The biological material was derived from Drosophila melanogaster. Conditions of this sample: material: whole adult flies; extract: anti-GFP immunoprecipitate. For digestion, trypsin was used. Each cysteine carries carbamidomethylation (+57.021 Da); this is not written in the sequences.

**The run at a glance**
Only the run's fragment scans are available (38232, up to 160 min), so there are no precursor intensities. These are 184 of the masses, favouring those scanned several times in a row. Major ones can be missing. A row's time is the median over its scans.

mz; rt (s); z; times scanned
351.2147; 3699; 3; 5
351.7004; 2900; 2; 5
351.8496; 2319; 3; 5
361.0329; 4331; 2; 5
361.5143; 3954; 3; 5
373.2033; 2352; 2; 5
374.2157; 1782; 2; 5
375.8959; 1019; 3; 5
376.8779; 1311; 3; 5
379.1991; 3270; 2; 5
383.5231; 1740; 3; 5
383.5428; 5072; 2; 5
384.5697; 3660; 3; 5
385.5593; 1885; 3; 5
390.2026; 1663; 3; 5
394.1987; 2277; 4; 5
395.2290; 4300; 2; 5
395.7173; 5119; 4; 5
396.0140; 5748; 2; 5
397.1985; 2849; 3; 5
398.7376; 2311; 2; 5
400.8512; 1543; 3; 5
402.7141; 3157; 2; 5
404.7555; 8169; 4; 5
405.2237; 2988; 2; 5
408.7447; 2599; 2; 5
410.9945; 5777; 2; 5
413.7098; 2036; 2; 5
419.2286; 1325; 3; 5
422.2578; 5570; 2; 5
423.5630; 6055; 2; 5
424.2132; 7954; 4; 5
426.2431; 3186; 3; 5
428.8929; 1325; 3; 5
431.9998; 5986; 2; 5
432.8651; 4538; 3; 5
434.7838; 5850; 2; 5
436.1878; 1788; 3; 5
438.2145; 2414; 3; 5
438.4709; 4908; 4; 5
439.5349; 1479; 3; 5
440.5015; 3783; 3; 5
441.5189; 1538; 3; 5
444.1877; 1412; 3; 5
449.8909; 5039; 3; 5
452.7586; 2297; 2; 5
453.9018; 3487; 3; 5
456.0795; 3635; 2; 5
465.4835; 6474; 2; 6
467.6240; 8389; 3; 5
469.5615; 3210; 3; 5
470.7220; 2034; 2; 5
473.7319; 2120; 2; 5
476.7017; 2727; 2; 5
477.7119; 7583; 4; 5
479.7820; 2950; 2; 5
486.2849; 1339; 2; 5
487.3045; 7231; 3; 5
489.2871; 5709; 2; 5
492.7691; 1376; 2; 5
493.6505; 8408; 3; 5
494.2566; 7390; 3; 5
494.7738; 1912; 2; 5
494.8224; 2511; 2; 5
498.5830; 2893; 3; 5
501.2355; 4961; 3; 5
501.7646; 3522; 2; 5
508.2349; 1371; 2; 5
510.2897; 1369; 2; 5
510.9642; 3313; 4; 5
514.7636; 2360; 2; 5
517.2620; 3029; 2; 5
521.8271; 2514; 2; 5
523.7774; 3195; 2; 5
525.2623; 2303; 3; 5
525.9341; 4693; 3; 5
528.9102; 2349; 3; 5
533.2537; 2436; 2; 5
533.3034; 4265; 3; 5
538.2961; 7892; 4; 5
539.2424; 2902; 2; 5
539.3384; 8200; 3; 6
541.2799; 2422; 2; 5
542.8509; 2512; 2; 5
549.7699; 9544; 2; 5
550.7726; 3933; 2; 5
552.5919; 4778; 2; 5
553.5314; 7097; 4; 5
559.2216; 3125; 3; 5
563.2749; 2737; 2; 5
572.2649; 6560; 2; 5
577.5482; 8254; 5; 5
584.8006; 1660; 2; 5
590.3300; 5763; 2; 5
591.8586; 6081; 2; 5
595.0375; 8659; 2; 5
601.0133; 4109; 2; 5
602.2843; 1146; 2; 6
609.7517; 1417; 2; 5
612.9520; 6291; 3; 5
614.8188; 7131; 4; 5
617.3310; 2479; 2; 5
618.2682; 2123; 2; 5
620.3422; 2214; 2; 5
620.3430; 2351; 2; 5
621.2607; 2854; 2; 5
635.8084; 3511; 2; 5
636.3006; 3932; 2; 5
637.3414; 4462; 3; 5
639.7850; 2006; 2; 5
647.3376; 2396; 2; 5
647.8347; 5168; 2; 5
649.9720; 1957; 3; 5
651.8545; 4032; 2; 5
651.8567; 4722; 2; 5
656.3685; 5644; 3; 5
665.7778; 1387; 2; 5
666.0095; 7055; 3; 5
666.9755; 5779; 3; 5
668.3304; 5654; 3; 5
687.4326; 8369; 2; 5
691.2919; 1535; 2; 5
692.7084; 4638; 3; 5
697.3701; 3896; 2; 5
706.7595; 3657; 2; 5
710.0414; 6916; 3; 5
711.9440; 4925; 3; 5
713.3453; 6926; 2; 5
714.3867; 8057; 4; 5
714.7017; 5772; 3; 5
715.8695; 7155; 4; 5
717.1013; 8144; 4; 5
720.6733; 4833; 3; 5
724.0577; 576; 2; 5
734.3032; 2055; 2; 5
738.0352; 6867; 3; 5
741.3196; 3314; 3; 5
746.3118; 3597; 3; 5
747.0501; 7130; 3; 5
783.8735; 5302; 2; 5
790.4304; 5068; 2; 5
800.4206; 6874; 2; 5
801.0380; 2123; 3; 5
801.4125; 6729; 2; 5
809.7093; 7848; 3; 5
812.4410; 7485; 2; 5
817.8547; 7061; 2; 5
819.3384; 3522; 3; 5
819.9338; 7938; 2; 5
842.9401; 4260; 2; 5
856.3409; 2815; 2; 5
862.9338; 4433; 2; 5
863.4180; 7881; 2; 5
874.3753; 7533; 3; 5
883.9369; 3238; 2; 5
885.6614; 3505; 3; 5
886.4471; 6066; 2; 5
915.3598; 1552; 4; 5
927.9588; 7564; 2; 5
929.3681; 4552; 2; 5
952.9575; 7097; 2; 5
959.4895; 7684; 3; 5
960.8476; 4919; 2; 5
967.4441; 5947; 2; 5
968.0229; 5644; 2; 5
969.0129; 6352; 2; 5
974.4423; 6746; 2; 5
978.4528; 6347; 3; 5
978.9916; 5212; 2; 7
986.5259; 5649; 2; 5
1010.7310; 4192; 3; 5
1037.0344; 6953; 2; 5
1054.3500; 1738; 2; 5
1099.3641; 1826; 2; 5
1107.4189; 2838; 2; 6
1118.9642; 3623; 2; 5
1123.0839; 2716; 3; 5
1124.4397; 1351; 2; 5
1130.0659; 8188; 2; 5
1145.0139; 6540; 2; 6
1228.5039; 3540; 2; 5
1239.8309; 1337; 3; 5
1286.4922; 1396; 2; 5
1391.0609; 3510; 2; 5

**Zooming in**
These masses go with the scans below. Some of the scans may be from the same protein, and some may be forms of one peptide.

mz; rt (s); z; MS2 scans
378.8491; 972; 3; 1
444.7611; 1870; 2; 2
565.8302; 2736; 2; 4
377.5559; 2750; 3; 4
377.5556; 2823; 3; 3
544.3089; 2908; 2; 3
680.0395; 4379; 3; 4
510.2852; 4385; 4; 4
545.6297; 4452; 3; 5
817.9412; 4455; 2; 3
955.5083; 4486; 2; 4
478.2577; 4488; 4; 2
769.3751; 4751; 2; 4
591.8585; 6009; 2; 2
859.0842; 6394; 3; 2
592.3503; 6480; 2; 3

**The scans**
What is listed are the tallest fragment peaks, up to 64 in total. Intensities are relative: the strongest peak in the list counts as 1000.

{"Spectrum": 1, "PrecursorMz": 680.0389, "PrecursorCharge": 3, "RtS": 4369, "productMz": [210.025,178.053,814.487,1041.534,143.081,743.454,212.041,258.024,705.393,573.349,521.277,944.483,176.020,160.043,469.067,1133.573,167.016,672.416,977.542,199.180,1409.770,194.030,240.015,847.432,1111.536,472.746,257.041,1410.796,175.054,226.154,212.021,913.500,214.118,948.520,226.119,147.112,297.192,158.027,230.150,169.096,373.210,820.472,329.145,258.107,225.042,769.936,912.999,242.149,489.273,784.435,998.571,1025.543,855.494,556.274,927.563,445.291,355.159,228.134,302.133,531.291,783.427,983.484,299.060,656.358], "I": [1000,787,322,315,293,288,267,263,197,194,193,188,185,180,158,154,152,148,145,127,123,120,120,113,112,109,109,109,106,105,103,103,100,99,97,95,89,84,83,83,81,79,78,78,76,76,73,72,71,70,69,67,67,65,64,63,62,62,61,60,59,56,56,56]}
Assigned peaks:
  814.487 y8
  143.081 b2
  743.454 y7
  705.393 y13^2
  573.349 y5
  672.416 y6
  1409.770 y13
  1111.536 b11
  913.500 y17^2+i
  214.118 b3
  948.520 y18^2
  147.112 y1
  329.145 b4
  258.107 internal AAD
  912.999 y17^2
  242.149 internal AAV
  855.494 y16^2
  556.274 b11^2
  927.563 y9
  445.291 y4
  355.159 internal PEQ
  983.484 b10
  656.358 y19^3
Proposed peptide: AAADATKPEQQLAAVQAARK
Match probability: 0.99

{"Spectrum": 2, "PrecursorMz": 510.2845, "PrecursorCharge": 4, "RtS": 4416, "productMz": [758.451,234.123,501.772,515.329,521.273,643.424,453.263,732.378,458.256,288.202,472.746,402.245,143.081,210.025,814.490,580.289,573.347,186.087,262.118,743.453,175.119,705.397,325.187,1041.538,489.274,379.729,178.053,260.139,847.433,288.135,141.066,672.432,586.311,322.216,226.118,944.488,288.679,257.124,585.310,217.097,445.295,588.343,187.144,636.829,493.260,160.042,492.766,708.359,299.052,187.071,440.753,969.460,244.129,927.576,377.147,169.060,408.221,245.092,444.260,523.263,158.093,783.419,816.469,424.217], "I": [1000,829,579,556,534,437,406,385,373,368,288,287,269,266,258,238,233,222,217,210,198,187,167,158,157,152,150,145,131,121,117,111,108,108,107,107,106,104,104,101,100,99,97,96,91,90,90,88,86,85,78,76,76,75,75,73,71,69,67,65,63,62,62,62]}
Same neutral mass as scan 1, at another charge. Shared peaks include that scan's b2, y5, y7, y8, y9 and y13^2.
Assigned peaks:
  143.081 b2
  814.490 y8
  573.347 y5
  743.453 y7
  705.397 y13^2
  927.576 y9
Proposed peptide: AAADATKPEQQLAAVQAARK
Match probability: 0.90

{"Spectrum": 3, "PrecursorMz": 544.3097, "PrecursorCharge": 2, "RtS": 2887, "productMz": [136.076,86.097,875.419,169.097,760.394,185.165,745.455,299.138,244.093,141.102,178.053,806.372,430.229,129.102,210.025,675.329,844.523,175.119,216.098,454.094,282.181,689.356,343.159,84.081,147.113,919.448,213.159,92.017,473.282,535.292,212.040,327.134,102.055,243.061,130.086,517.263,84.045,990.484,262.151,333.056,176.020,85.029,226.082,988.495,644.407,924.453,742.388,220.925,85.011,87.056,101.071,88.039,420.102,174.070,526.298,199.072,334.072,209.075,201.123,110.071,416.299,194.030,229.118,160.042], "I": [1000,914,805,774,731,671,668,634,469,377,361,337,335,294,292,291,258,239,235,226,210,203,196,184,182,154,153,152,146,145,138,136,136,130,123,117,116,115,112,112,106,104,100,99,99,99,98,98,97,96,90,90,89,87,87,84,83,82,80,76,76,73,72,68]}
Assigned peaks:
  86.097 Imm-L/I
  745.455 y6
  244.093 b2
  129.102 y1-H2O
  844.523 y7
  216.098 a2
  343.159 b3
  84.081 Imm-K-NH3
  147.113 y1
  102.055 Imm-E
  130.086 y1-NH3
  84.045 Imm-E-H2O
  226.082 b2-H2O
  644.407 y5
  87.056 a1
  416.299 y3
Proposed peptide: NEVTVELRK
Match probability: 0.99

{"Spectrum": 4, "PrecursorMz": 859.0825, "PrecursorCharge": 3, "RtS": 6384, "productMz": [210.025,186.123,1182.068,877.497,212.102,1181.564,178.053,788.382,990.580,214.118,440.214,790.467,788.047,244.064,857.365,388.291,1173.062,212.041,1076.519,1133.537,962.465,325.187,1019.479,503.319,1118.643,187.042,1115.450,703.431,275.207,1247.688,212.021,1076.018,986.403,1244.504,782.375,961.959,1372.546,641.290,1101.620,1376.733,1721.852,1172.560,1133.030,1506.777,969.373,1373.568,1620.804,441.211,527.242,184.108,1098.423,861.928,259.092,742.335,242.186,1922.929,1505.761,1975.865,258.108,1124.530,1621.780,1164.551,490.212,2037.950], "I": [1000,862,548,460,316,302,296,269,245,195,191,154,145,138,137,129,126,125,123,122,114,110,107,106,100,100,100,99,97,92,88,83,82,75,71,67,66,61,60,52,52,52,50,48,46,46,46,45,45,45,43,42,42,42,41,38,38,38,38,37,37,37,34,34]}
Assigned peaks:
  186.123 a2
  1182.068 y21^2+i
  877.497 y8
  212.102 internal PN
  1181.564 y21^2
  788.382 y21^3+i
  990.580 y9
  214.118 b2
  440.214 internal PNLD
  790.467 y7
  788.047 y21^3
  388.291 y3
  1173.062 y21-NH3^2
  1076.519 y19^2+i
  1133.537 y20^2+i
  962.465 y17^2+i
  325.187 internal PNL
  1019.479 y18^2
  503.319 y4
  1118.643 y10
  703.431 y6
  275.207 y2
  1247.688 y11
  1076.018 y19^2
  961.959 y17^2
  641.290 internal PNLDSN
  1101.620 y10-NH3
  1376.733 y12
  1721.852 y15
  1172.560 y21-H2O^2
  1133.030 y20^2
  1620.804 y14
  527.242 internal PNLDS
  184.108 internal PN-CO
  259.092 internal EE
  242.186 internal LK
  1922.929 y17
  1505.761 y13
  258.108 internal EQ
  1124.530 y20-NH3^2
  2037.950 y18
Proposed peptide: NVPNLDSNTDEEEQLSSSIDLKK
Match probability: 0.99

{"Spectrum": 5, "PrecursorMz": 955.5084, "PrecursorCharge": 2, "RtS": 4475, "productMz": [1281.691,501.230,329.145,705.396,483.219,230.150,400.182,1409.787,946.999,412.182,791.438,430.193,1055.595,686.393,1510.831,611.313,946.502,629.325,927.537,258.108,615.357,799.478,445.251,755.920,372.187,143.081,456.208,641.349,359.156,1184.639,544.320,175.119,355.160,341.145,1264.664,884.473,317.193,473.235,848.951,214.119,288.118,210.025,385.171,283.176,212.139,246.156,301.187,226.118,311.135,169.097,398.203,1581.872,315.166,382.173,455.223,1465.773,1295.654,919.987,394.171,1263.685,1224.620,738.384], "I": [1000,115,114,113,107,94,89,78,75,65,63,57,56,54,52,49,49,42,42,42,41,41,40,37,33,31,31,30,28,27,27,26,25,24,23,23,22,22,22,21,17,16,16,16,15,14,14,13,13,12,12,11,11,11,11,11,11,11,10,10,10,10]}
Relative to scan 1, the neutral mass is about 128.09 Da lighter. Recurring here: that scan's b2, b3 and b4. Shifted by that mass: scan 1's y4 to 317.193 (y3 here), y5 to 445.251 (y4 here), y6 to 544.320 (y5 here), y7 to 615.357 (y6 here), y8 to 686.393 (y7 here).
Assigned peaks:
  1281.691 y12
  501.230 b6
  329.145 b4
  705.396 y13^2
  483.219 b6-H2O
  230.150 internal TK
  400.182 b5
  1409.787 y13
  946.999 p-NH3^2
  791.438 y15^2
  1055.595 y10
  686.393 y7
  1510.831 y14
  611.313 b7-H2O
  946.502 p-H2O^2
  629.325 b7
  927.537 y9
  258.108 internal EQ
  615.357 y6
  799.478 y8
  445.251 y4
  755.920 y14^2
  372.187 a5
  143.081 b2
  641.349 y12^2
  359.156 internal ADAT
  1184.639 y11
  544.320 y5
  175.119 y1
  355.160 internal PEQ
  1264.664 y12-NH3
  884.473 y17^2
  317.193 y3
  473.235 a6
  848.951 y16^2
  214.119 b3
  288.118 internal DAT
  283.176 internal ATK-H2O
  212.139 internal TK-H2O
  246.156 y2
  301.187 internal ATK
  311.135 b4-H2O
  1581.872 y15
  382.173 b5-H2O
  1465.773 b15
  1295.654 b13
  919.987 y18^2
  1263.685 y12-H2O
  1224.620 b12
Proposed peptide: AAADATKPEQQLAAVQAAR
Match probability: 0.99

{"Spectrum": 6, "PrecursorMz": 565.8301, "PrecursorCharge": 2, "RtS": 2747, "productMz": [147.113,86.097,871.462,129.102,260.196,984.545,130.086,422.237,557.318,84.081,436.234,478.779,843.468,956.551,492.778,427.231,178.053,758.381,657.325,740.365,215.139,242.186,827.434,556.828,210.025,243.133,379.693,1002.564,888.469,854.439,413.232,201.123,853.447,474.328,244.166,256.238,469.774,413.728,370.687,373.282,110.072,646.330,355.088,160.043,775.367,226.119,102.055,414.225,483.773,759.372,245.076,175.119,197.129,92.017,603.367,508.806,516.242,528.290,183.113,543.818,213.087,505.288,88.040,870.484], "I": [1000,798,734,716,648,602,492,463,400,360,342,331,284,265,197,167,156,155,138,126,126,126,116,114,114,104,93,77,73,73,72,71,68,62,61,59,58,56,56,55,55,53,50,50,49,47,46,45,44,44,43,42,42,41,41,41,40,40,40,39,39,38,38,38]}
Assigned peaks:
  147.113 y1
  86.097 Imm-L/I
  871.462 b7
  129.102 y1-H2O
  260.196 y2
  984.545 b8
  130.086 y1-NH3
  557.318 p-NH3^2
  84.081 Imm-K-NH3
  436.234 b7^2
  843.468 a7
  956.551 a8
  492.778 b8^2
  427.231 b7-H2O^2
  758.381 b6
  657.325 b5
  740.365 b6-H2O
  215.139 internal TI
  242.186 y2-H2O
  556.828 p-H2O^2
  379.693 b6^2
  854.439 b7-NH3
  853.447 b7-H2O
  474.328 y4
  370.687 b6-H2O^2
  373.282 y3
  226.119 b2-NH3
  102.055 Imm-E
  483.773 b8-H2O^2
  197.129 internal TI-H2O
  603.367 y5
  508.806 y8^2
  516.242 internal REET
  528.290 b4
Proposed peptide: NKREETILK
Match probability: 0.99

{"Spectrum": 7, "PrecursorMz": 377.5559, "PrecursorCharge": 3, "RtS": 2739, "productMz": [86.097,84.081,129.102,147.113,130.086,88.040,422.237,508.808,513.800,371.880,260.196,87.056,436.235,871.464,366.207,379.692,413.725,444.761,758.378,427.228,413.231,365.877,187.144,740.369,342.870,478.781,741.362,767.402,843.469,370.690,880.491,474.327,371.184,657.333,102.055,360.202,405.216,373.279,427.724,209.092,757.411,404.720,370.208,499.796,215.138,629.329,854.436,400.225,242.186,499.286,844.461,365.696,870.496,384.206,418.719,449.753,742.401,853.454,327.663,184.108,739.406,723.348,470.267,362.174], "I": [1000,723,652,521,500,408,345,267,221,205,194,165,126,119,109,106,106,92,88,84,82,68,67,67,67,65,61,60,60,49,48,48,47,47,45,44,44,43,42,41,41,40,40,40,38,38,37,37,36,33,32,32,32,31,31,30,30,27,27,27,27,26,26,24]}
The same neutral mass as scan 6, at another charge and at about the same time. Shared peaks include that scan's b6^2, b7, b7^2, y1, y2, y3, y4 and y8^2.
Assigned peaks:
  86.097 Imm-L/I
  84.081 Imm-K-NH3
  129.102 y1-H2O
  147.113 y1
  130.086 y1-NH3
  508.808 y8^2
  371.880 p-NH3^3
  260.196 y2
  87.056 a1
  436.235 b7^2
  871.464 b7
  379.692 b6^2
  444.761 y7^2
  758.378 b6
  427.228 b7-H2O^2
  187.144 y3^2
  740.369 b6-H2O
  843.469 a7
  370.690 b6-H2O^2
  474.327 y4
  657.333 b5
  102.055 Imm-E
  373.279 y3
  427.724 b7-NH3^2
  215.138 internal TI
  854.436 b7-NH3
  242.186 y2-H2O
  870.496 y7-H2O
  853.454 b7-H2O
Proposed peptide: NKREETILK
Match probability: 0.99

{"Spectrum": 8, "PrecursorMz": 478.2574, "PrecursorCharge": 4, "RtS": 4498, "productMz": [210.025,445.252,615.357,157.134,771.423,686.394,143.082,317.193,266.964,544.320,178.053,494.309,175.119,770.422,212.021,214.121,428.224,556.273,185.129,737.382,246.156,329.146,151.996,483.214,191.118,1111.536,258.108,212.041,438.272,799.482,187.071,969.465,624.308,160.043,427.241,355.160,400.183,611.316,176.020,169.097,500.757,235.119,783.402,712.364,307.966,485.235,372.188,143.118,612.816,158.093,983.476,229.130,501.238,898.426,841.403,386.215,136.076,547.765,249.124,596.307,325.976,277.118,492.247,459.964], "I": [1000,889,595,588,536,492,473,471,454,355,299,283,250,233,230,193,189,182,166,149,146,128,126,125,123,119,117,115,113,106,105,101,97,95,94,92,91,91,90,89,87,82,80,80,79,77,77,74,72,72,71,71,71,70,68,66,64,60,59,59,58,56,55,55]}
The same neutral mass as scan 5, in a different charge state and at about the same time. Recurring here: scan 5's y1, y2, y3, y4, y5, y6, y7 and y8.
Assigned peaks:
  445.252 y4
  615.357 y6
  157.134 internal LA-CO
  686.394 y7
  143.082 b2
  317.193 y3
  544.320 y5
  175.119 y1
  214.121 b3
  428.224 y4-NH3
  556.273 b11^2
  185.129 internal LA
  246.156 y2
  329.146 b4
  1111.536 b11
  258.108 internal EQ
  799.482 y8
  187.071 internal AD
  427.241 y4-H2O
  355.160 internal PEQ
  400.183 b5
  611.316 b7-H2O
  372.188 a5
  612.816 b12^2
  158.093 y1-NH3
  983.476 b10
  229.130 y2-NH3
  547.765 b11-NH3^2
  596.307 internal PEQQL
  492.247 b10^2
Proposed peptide: AAADATKPEQQLAAVQAAR
Match probability: 0.99

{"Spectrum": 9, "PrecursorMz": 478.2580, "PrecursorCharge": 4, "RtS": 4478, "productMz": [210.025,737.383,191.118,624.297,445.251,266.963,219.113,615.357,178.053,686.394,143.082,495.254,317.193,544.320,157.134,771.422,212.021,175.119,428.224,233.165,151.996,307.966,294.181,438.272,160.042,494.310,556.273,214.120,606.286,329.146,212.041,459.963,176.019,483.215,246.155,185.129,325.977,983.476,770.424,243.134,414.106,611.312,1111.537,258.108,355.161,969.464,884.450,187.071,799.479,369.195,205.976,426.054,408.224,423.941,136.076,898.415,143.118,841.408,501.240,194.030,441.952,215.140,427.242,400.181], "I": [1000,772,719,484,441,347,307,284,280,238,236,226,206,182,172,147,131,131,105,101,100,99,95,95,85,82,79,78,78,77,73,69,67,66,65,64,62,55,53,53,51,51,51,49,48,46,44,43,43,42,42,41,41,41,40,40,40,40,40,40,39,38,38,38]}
The same neutral mass as scan 5, at another charge and at about the same time. Recurring here: scan 5's y1, y2, y3, y4, y5, y6, y7 and y8.
Assigned peaks:
  445.251 y4
  615.357 y6
  686.394 y7
  143.082 b2
  317.193 y3
  544.320 y5
  175.119 y1
  428.224 y4-NH3
  556.273 b11^2
  214.120 b3
  329.146 b4
  483.215 b6-H2O
  246.155 y2
  983.476 b10
  611.312 b7-H2O
  1111.537 b11
  258.108 internal AAD
  355.161 internal PEQ
  799.479 y8
  427.242 y4-H2O
  400.181 b5
Proposed peptide: AAADATKPEQQLAAVQAAR
Match probability: 0.99

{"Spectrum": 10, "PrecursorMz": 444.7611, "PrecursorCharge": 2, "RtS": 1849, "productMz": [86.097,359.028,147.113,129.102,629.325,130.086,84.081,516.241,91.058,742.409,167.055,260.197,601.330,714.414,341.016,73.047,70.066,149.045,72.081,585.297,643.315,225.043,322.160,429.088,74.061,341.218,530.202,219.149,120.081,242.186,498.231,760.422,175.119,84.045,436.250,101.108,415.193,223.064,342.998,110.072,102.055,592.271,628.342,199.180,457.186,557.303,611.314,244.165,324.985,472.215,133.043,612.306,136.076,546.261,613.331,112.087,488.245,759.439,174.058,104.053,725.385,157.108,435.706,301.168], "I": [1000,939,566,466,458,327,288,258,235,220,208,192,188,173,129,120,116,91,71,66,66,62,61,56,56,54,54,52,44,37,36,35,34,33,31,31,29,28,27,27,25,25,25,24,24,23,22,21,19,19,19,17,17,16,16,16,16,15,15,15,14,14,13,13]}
Relative to scan 6, the neutral mass is about 242.14 Da lighter. Shared peaks include scan 6's y1 and y2. Moved by the same mass: scan 6's b5 to 415.193 (b3 here), b6 to 516.241 (b4 here), b7 to 629.325 (b5 here), b8 to 742.409 (b6 here).
Assigned peaks:
  86.097 Imm-L/I
  147.113 y1
  129.102 y1-H2O
  629.325 b5
  130.086 y1-NH3
  84.081 Imm-K-NH3
  516.241 b4
  742.409 b6
  260.197 y2
  601.330 a5
  714.414 a6
  74.061 Imm-T
  242.186 y2-H2O
  498.231 b4-H2O
  84.045 Imm-E-H2O
  436.250 p-NH3^2
  101.108 Imm-K
  415.193 b3
  102.055 Imm-E
  611.314 b5-H2O
  112.087 Imm-R-NH3
  488.245 a4
  725.385 b6-NH3
Proposed peptide: REETILK
Match probability: 0.95

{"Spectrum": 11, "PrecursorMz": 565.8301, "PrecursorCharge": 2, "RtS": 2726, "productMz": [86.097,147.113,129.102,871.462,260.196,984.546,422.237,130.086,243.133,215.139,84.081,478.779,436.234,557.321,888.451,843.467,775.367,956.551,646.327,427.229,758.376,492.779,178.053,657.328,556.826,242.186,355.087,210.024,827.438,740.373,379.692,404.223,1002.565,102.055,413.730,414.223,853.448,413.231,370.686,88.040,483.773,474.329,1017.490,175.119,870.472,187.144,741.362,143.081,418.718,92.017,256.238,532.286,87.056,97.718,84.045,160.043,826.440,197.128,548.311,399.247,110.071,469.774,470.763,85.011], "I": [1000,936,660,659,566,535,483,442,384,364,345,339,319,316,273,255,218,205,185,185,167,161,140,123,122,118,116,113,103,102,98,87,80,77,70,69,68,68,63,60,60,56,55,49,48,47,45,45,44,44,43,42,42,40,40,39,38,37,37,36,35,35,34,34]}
The same precursor as scan 6 and at about the same time. Recurring here: scan 6's b6^2, b7, b7^2, b8, b8^2, y1, y2 and y4.
Assigned peaks:
  86.097 Imm-L/I
  147.113 y1
  129.102 y1-H2O
  871.462 b7
  260.196 y2
  984.546 b8
  130.086 y1-NH3
  215.139 internal TI
  84.081 Imm-K-NH3
  436.234 b7^2
  557.321 p-NH3^2
  843.467 a7
  956.551 a8
  427.229 b7-H2O^2
  758.376 b6
  492.779 b8^2
  657.328 b5
  556.826 p-H2O^2
  242.186 y2-H2O
  740.373 b6-H2O
  379.692 b6^2
  102.055 Imm-E
  853.448 b7-H2O
  370.686 b6-H2O^2
  483.773 b8-H2O^2
  474.329 y4
  187.144 internal TI-CO
  87.056 a1
  84.045 Imm-E-H2O
  197.128 internal TI-H2O
  399.247 b3
Proposed peptide: NKREETILK
Match probability: 0.99

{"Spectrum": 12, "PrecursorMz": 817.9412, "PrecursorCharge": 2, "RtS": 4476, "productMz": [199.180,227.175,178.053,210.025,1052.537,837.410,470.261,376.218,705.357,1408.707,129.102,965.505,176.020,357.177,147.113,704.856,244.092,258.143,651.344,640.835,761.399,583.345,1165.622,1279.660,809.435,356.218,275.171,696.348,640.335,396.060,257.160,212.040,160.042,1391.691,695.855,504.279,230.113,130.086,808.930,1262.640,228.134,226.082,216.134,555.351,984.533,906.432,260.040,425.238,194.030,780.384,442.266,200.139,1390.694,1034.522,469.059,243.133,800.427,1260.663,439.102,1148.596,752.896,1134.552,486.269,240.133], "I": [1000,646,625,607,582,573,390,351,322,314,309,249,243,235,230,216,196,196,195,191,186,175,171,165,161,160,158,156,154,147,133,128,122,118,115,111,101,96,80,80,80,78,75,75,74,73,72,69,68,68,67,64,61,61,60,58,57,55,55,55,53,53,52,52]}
Assigned peaks:
  199.180 a2
  227.175 b2
  1052.537 y9
  837.410 y7
  470.261 b4
  376.218 y3
  705.357 y12^2+i
  1408.707 y12
  129.102 y1-H2O
  965.505 y8
  357.177 internal IEN
  147.113 y1
  704.856 y12^2
  244.092 internal EN
  258.143 y2-NH3
  651.344 y5
  640.835 y11^2+i
  761.399 y13^2
  583.345 b5
  1165.622 y10
  1279.660 y11
  809.435 p-NH3^2
  356.218 b3
  275.171 y2
  696.348 y12-NH3^2
  640.335 y11^2
  257.160 y2-H2O
  1391.691 y12-NH3
  695.855 y12-H2O^2
  504.279 y4
  230.113 internal QT
  130.086 y1-NH3
  808.930 p-H2O^2
  1262.640 y11-NH3
  228.134 internal NL
  226.082 internal EN-H2O
  216.134 internal SK
  555.351 a5
  984.533 b9
  780.384 y6
  442.266 a4
  200.139 internal NL-CO
  1390.694 y12-H2O
  1034.522 y9-H2O
  243.133 internal IE
  1148.596 y10-NH3
  486.269 y4-H2O
Proposed peptide: IIENLSKGEFQTQK
Match probability: 0.99

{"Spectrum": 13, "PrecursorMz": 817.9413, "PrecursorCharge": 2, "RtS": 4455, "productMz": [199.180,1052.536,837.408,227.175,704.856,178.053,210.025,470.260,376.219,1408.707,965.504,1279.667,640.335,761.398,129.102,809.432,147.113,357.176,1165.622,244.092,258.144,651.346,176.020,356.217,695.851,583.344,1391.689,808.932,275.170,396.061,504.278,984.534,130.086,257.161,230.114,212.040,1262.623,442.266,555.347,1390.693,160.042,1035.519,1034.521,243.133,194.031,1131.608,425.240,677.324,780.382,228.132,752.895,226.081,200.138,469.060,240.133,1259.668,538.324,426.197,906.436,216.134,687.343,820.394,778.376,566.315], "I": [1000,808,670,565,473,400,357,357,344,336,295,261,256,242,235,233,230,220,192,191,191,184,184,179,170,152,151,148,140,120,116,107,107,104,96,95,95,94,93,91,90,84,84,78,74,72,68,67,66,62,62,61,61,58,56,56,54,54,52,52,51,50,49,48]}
The same precursor as scan 12 and at about the same time. The peaks in common include that scan's y8, y9, y10, y11, y11^2, y12, y12^2 and y13^2.
Assigned peaks:
  199.180 a2
  1052.536 y9
  837.408 y7
  227.175 b2
  704.856 y12^2
  470.260 b4
  376.219 y3
  1408.707 y12
  965.504 y8
  1279.667 y11
  640.335 y11^2
  761.398 y13^2
  129.102 y1-H2O
  809.432 p-NH3^2
  147.113 y1
  357.176 internal IEN
  1165.622 y10
  244.092 internal EN
  258.144 y2-NH3
  651.346 y5
  356.217 b3
  695.851 y12-H2O^2
  583.344 b5
  1391.689 y12-NH3
  808.932 p-H2O^2
  275.170 y2
  504.278 y4
  984.534 b9
  130.086 y1-NH3
  257.161 y2-H2O
  230.114 internal QT
  442.266 a4
  555.347 a5
  1390.693 y12-H2O
  1035.519 y9-NH3
  1034.521 y9-H2O
  243.133 internal IE
  1131.608 b10
  780.382 y6
  228.132 internal NL
  226.081 internal EN-H2O
  200.138 internal NL-CO
  1259.668 b11
  216.134 internal SK
Proposed peptide: IIENLSKGEFQTQK
Match probability: 0.99

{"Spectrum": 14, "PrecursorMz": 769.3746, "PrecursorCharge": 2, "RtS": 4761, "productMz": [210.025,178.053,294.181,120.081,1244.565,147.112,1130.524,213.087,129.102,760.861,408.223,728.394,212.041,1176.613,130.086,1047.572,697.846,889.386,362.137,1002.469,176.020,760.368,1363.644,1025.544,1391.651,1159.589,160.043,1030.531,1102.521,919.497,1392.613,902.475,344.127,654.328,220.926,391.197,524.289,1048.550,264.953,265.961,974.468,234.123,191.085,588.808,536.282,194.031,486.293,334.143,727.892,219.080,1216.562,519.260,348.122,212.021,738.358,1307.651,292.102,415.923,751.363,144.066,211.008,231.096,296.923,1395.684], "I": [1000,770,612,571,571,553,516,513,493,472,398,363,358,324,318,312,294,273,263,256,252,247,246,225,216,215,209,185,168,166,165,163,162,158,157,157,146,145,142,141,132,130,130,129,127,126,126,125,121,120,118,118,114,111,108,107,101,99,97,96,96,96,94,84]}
Assigned peaks:
  294.181 y2
  120.081 Imm-F
  1244.565 b10
  147.112 y1
  1130.524 b9
  213.087 b2-H2O
  129.102 y1-H2O
  760.861 p-NH3^2
  408.223 y3
  1176.613 y9
  130.086 y1-NH3
  1047.572 y8
  697.846 y11^2
  889.386 b7
  362.137 b3
  1002.469 b8
  760.368 p-H2O^2
  1363.644 a11
  1391.651 b11
  1159.589 y9-NH3
  1030.531 y8-NH3
  902.475 y7-NH3
  344.127 b3-H2O
  654.328 y10^2
  391.197 y3-NH3
  524.289 y8^2
  974.468 a8
  191.085 internal SM-CO
  588.808 y9^2
  536.282 y4
  334.143 a3
  219.080 internal SM
  519.260 y4-NH3
  348.122 internal SME
  1307.651 y10
  144.066 b1
  231.096 b2
Proposed peptide: (+42.01)-TSMEQNRLQNFK
Match probability: 0.99

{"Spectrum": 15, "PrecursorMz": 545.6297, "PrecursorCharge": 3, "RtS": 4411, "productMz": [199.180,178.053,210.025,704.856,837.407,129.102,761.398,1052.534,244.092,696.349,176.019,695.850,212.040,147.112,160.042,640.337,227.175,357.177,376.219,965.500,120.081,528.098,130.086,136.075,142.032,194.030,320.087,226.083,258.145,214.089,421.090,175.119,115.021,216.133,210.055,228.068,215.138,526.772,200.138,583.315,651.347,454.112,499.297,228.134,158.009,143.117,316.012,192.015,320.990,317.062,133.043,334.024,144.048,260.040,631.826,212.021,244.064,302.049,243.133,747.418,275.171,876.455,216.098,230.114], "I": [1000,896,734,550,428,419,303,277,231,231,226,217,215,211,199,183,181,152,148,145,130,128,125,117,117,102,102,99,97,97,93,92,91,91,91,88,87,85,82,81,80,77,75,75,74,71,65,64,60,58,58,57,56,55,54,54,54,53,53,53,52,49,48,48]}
Same neutral mass as scan 12, at another charge. Shared peaks include scan 12's y3, y5, y7, y8, y9, y11^2, y12^2 and y13^2.
Assigned peaks:
  199.180 a2
  704.856 y12^2
  837.407 y7
  129.102 y1-H2O
  761.398 y13^2
  1052.534 y9
  244.092 internal EN
  696.349 y12-NH3^2
  695.850 y12-H2O^2
  147.112 y1
  640.337 y11^2
  227.175 b2
  357.177 internal IEN
  376.219 y3
  965.500 y8
  120.081 Imm-F
  130.086 y1-NH3
  226.083 internal EN-H2O
  258.145 y2-NH3
  216.133 internal SK
  215.138 internal IE-CO
  526.772 y9^2
  200.138 internal NL-CO
  583.315 y10^2
  651.347 y5
  228.134 internal NL
  631.826 y11-NH3^2
  243.133 internal IE
  275.171 y2
  216.098 internal EN-CO
  230.114 internal QT
Proposed peptide: IIENLSKGEFQTQK
Match probability: 0.99

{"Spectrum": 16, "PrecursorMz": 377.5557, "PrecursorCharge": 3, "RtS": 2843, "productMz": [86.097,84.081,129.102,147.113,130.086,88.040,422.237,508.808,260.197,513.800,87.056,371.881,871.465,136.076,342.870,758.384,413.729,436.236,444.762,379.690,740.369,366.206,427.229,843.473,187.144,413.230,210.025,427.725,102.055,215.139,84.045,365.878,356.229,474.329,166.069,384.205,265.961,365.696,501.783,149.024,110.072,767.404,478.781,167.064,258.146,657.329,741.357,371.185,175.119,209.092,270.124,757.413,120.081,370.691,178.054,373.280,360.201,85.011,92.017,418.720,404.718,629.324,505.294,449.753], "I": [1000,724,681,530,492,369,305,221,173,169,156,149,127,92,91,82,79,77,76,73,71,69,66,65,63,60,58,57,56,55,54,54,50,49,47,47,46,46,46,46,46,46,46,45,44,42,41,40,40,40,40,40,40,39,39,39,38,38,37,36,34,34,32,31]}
The same neutral mass as scan 6, at another charge, but 2 min later. Shared peaks include that scan's b6^2, b7, b7^2, y1, y2, y3, y4 and y8^2.
Assigned peaks:
  86.097 Imm-L/I
  84.081 Imm-K-NH3
  129.102 y1-H2O
  147.113 y1
  130.086 y1-NH3
  508.808 y8^2
  260.197 y2
  87.056 a1
  371.881 p-NH3^3
  871.465 b7
  758.384 b6
  436.236 b7^2
  444.762 y7^2
  379.690 b6^2
  740.369 b6-H2O
  427.229 b7-H2O^2
  843.473 a7
  187.144 y3^2
  427.725 b7-NH3^2
  102.055 Imm-E
  215.139 internal TI
  84.045 Imm-E-H2O
  474.329 y4
  657.329 b5
  741.357 b6-NH3
  371.185 b6-NH3^2
  370.691 b6-H2O^2
  373.280 y3
Proposed peptide: NKREETILK
Match probability: 0.99

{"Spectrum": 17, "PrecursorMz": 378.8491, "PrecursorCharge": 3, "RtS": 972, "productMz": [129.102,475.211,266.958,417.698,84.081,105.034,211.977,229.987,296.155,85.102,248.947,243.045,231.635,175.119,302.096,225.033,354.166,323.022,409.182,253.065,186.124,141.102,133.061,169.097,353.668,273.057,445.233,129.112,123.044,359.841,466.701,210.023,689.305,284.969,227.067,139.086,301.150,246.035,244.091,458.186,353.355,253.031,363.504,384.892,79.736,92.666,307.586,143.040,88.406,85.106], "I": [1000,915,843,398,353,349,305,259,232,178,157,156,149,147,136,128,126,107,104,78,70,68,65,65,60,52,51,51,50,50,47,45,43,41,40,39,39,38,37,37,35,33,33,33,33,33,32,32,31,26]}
Assigned peaks:
  475.211 y7^2
  417.698 y6^2
  84.081 Imm-K-NH3
  296.155 y4^2
  231.635 y3^2
  175.119 y1
  409.182 y6-NH3^2
  186.124 b2
  169.097 b2-NH3
  353.668 y5^2
  445.233 y3-NH3
  129.112 Imm-R
  359.841 y8^3
  466.701 y7-NH3^2
  689.305 y5-NH3
  301.150 b3
Proposed peptide: GKDQDEMRR
Match probability: 0.99

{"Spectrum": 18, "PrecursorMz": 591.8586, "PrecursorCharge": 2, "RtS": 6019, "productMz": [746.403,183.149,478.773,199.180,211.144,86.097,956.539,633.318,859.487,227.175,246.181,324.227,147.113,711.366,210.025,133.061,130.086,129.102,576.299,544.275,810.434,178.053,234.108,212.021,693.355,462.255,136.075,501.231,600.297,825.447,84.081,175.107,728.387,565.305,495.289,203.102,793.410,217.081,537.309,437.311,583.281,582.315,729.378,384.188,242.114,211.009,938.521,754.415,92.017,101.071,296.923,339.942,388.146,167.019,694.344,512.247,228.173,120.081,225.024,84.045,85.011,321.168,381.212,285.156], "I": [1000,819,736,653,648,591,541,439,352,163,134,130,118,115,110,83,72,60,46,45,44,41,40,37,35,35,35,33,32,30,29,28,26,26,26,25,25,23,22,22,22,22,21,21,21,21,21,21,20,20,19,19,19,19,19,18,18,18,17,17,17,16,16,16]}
Assigned peaks:
  746.403 y7
  183.149 internal IP-CO
  478.773 y9^2
  199.180 a2
  211.144 internal IP
  86.097 Imm-L/I
  956.539 y9
  633.318 y6
  859.487 y8
  227.175 b2
  246.181 y2
  324.227 b3
  147.113 y1
  130.086 y1-NH3
  129.102 y1-H2O
  576.299 y5
  462.255 y4
  84.081 Imm-K-NH3
  728.387 y7-H2O
  495.289 internal PLLGN
  217.081 internal SE
  437.311 b4
  729.378 y7-NH3
  938.521 y9-H2O
  388.146 internal GNSE
  84.045 Imm-E-H2O
  285.156 internal LGN
Proposed peptide: LIPLLGNSEVK
Match probability: 0.99

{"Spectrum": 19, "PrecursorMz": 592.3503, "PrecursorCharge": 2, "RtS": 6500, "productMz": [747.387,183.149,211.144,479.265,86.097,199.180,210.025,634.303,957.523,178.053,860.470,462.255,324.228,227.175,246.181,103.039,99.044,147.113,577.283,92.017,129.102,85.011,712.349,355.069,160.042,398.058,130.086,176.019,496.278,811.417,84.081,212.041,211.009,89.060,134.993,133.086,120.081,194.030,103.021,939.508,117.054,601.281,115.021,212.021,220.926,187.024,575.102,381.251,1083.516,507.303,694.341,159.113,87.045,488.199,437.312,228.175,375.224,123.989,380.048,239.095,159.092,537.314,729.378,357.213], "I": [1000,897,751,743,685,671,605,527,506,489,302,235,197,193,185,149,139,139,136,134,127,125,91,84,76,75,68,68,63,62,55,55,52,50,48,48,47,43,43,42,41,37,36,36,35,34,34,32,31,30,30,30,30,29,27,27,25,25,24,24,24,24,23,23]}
Relative to scan 18, the neutral mass is about 0.98 Da heavier. Recurring here: that scan's b2, b3, b4, y1, y2 and y4. Shifted by that mass: that scan's y5 to 577.283, y6 to 634.303, y7 to 747.387, y8 to 860.470, y9 to 957.523.
Assigned peaks:
  747.387 y7
  183.149 internal IP-CO
  211.144 internal IP
  479.265 y9^2
  86.097 Imm-L/I
  199.180 a2
  634.303 y6
  957.523 y9
  860.470 y8
  462.255 y4
  324.228 b3
  227.175 b2
  246.181 y2
  147.113 y1
  577.283 y5
  129.102 y1-H2O
  130.086 y1-NH3
  496.278 internal PLLGN(+0.98)
  84.081 Imm-K-NH3
  939.508 y9-H2O
  381.251 internal PLLG
  437.312 b4
  375.224 y3
  729.378 y7-H2O
  357.213 y3-H2O
Proposed peptide: LIPLLGN(+0.98)SEVK
Match probability: 0.99

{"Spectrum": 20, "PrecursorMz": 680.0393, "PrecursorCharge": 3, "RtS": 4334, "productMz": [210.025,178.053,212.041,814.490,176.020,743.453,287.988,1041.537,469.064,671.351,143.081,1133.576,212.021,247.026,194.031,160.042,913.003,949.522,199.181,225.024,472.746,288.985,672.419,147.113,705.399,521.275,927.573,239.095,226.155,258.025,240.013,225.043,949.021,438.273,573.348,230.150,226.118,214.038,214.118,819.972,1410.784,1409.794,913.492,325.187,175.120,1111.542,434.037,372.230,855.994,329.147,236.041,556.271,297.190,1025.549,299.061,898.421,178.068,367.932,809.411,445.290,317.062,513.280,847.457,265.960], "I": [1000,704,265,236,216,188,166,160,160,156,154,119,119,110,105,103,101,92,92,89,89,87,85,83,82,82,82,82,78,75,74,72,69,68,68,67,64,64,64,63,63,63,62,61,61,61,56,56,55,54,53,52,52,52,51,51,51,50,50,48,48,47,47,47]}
The same precursor as scan 1. The peaks in common include scan 1's y5, y6, y7, y8, y9, y13, y13^2 and y17^2.
Assigned peaks:
  814.490 y8
  743.453 y7
  143.081 b2
  913.003 y17^2
  672.419 y6
  147.113 y1
  705.399 y13^2
  927.573 y9
  573.348 y5
  214.118 b3
  819.972 y15^2
  1409.794 y13
  1111.542 b11
  372.230 y7^2
  329.147 b4
  556.271 b11^2
  445.290 y4
Proposed peptide: AAADATKPEQQLAAVQAARK
Match probability: 0.99

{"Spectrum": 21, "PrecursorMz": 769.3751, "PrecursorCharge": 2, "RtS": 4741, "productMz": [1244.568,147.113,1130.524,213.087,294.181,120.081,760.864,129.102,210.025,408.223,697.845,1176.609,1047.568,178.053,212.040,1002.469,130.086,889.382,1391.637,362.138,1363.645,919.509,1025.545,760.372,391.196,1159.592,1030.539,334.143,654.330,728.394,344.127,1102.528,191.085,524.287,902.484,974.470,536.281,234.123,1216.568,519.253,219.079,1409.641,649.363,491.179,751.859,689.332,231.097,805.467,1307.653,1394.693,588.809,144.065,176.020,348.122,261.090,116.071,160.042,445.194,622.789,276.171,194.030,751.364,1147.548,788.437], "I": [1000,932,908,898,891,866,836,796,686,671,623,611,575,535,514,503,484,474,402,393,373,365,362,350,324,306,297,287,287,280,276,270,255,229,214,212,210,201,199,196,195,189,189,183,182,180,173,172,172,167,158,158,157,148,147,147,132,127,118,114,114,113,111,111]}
Same precursor as scan 14 and at about the same time. Recurring here: that scan's y4, y8, y8^2, y9, y9^2, y10, y10^2 and y11^2.
Assigned peaks:
  1244.568 b10
  147.113 y1
  1130.524 b9
  213.087 b2-H2O
  294.181 y2
  120.081 Imm-F
  760.864 p-NH3^2
  129.102 y1-H2O
  408.223 y3
  697.845 y11^2
  1176.609 y9
  1047.568 y8
  1002.469 b8
  130.086 y1-NH3
  889.382 b7
  1391.637 b11
  362.138 b3
  1363.645 a11
  919.509 y7
  760.372 p-H2O^2
  391.196 y3-NH3
  1159.592 y9-NH3
  1030.539 y8-NH3
  334.143 a3
  654.330 y10^2
  344.127 b3-H2O
  1102.528 a9
  191.085 internal SM-CO
  524.287 y8^2
  902.484 y7-NH3
  974.470 a8
  536.281 y4
  1216.568 a10
  519.253 y4-NH3
  219.079 internal SM
  649.363 y5
  491.179 b4
  689.332 y11-NH3^2
  231.097 b2
  805.467 y6
  1307.653 y10
  1394.693 y11
  588.809 y9^2
  144.065 b1
  348.122 internal SME
  261.090 internal ME
  116.071 a1
  445.194 b7^2
  622.789 b10^2
  276.171 y2-H2O
  788.437 y6-NH3
Proposed peptide: (+42.01)-TSMEQNRLQNFK
Match probability: 0.99

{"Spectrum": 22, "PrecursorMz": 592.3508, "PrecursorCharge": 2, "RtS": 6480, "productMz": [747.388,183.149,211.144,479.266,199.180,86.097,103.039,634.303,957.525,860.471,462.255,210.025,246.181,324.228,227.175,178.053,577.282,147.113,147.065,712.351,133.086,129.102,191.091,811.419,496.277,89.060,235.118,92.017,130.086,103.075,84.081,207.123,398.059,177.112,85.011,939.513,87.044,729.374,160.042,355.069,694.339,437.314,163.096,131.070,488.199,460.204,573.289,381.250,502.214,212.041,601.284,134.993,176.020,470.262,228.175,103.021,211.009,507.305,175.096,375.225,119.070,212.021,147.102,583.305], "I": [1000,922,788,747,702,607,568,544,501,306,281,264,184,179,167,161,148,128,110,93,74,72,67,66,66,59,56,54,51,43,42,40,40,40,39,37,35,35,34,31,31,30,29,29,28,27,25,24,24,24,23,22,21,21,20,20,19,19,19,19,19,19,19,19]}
Same precursor as scan 19 and at about the same time. Recurring here: that scan's y3, y4, y5, y6, y7, y8, y9 and y9^2.
Assigned peaks:
  747.388 y7
  183.149 internal IP-CO
  211.144 internal IP
  479.266 y9^2
  199.180 a2
  86.097 Imm-L/I
  634.303 y6
  957.525 y9
  860.471 y8
  462.255 y4
  246.181 y2
  324.228 b3
  227.175 b2
  577.282 y5
  147.113 y1
  129.102 y1-H2O
  496.277 internal PLLGN(+0.98)
  130.086 y1-NH3
  84.081 Imm-K-NH3
  939.513 y9-H2O
  729.374 y7-H2O
  437.314 b4
  381.250 internal PLLG
  470.262 y9-H2O^2
  375.225 y3
  583.305 internal PLLGN(+0.98)S
Proposed peptide: LIPLLGN(+0.98)SEVK
Match probability: 0.99

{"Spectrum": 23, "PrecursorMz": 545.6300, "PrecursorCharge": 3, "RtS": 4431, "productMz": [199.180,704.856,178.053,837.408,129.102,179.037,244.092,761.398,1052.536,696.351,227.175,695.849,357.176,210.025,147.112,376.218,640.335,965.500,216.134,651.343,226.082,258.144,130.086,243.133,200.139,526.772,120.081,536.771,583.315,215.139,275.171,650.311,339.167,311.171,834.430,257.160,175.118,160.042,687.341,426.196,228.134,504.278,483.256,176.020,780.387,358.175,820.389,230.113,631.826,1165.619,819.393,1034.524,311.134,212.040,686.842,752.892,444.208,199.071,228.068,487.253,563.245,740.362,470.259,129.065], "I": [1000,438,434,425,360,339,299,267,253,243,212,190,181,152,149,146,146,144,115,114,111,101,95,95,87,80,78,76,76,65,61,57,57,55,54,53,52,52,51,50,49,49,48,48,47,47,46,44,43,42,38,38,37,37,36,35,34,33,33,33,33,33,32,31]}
Same neutral mass as scan 13, in a different charge state and at about the same time. Recurring here: that scan's y6, y7, y8, y9, y10, y11^2, y12^2 and y13^2.
Assigned peaks:
  199.180 a2
  704.856 y12^2
  837.408 y7
  129.102 y1-H2O
  244.092 internal EN
  761.398 y13^2
  1052.536 y9
  696.351 y12-H2O^2+i
  227.175 b2
  695.849 y12-H2O^2
  357.176 internal IEN
  147.112 y1
  376.218 y3
  640.335 y11^2
  965.500 y8
  216.134 internal SK
  651.343 y5
  226.082 internal EN-H2O
  258.144 y2-NH3
  130.086 y1-NH3
  243.133 internal IE
  200.139 internal NL-CO
  526.772 y9^2
  120.081 Imm-F
  583.315 y10^2
  215.139 internal IE-CO
  275.171 y2
  339.167 internal IEN-H2O
  257.160 y2-H2O
  228.134 internal NL
  504.278 y4
  483.256 y8^2
  780.387 y6
  820.389 y7-NH3
  230.113 internal QT
  631.826 y11-NH3^2
  1165.619 y10
  819.393 y7-H2O
  1034.524 y9-H2O
  752.892 y13-NH3^2
  444.208 internal ENLS
  487.253 y4-NH3
  470.259 b4
Proposed peptide: IIENLSKGEFQTQK
Match probability: 0.99

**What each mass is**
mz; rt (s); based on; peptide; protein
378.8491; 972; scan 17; GKDQDEMRR; Kap-alpha3
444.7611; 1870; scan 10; REETILK; Kap-alpha3
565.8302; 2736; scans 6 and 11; NKREETILK; Kap-alpha3
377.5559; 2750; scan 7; NKREETILK; Kap-alpha3
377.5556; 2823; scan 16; NKREETILK; Kap-alpha3
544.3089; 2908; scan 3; NEVTVELRK; Kap-alpha3
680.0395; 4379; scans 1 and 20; AAADATKPEQQLAAVQAARK; Kap-alpha3
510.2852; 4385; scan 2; AAADATKPEQQLAAVQAARK; Kap-alpha3
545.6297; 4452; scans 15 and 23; IIENLSKGEFQTQK; Kap-alpha3
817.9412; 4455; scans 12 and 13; IIENLSKGEFQTQK; Kap-alpha3
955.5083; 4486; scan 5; AAADATKPEQQLAAVQAAR; Kap-alpha3
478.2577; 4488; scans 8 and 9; AAADATKPEQQLAAVQAAR; Kap-alpha3
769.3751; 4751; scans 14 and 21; (+42.01)-TSMEQNRLQNFK; Kap-alpha3
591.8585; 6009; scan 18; LIPLLGNSEVK; Kap-alpha3
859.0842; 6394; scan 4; NVPNLDSNTDEEEQLSSSIDLKK; Kap-alpha3
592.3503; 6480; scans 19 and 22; LIPLLGN(+0.98)SEVK; Kap-alpha3

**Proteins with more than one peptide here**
- Scans 1, 2, 3, 4, 5, 6, 7, 8, 9, 10, 11, 12, 13, 14, 15, 16, 17, 18, 19, 20, 21, 22 and 23: 10 peptides of Karyopherin alpha 3 (Kap-alpha3, O76522). These scans cover residues 2-13, 16-24, 27-44, 47-69, 73-92, 284-294 and 368-381 of its 514 residues.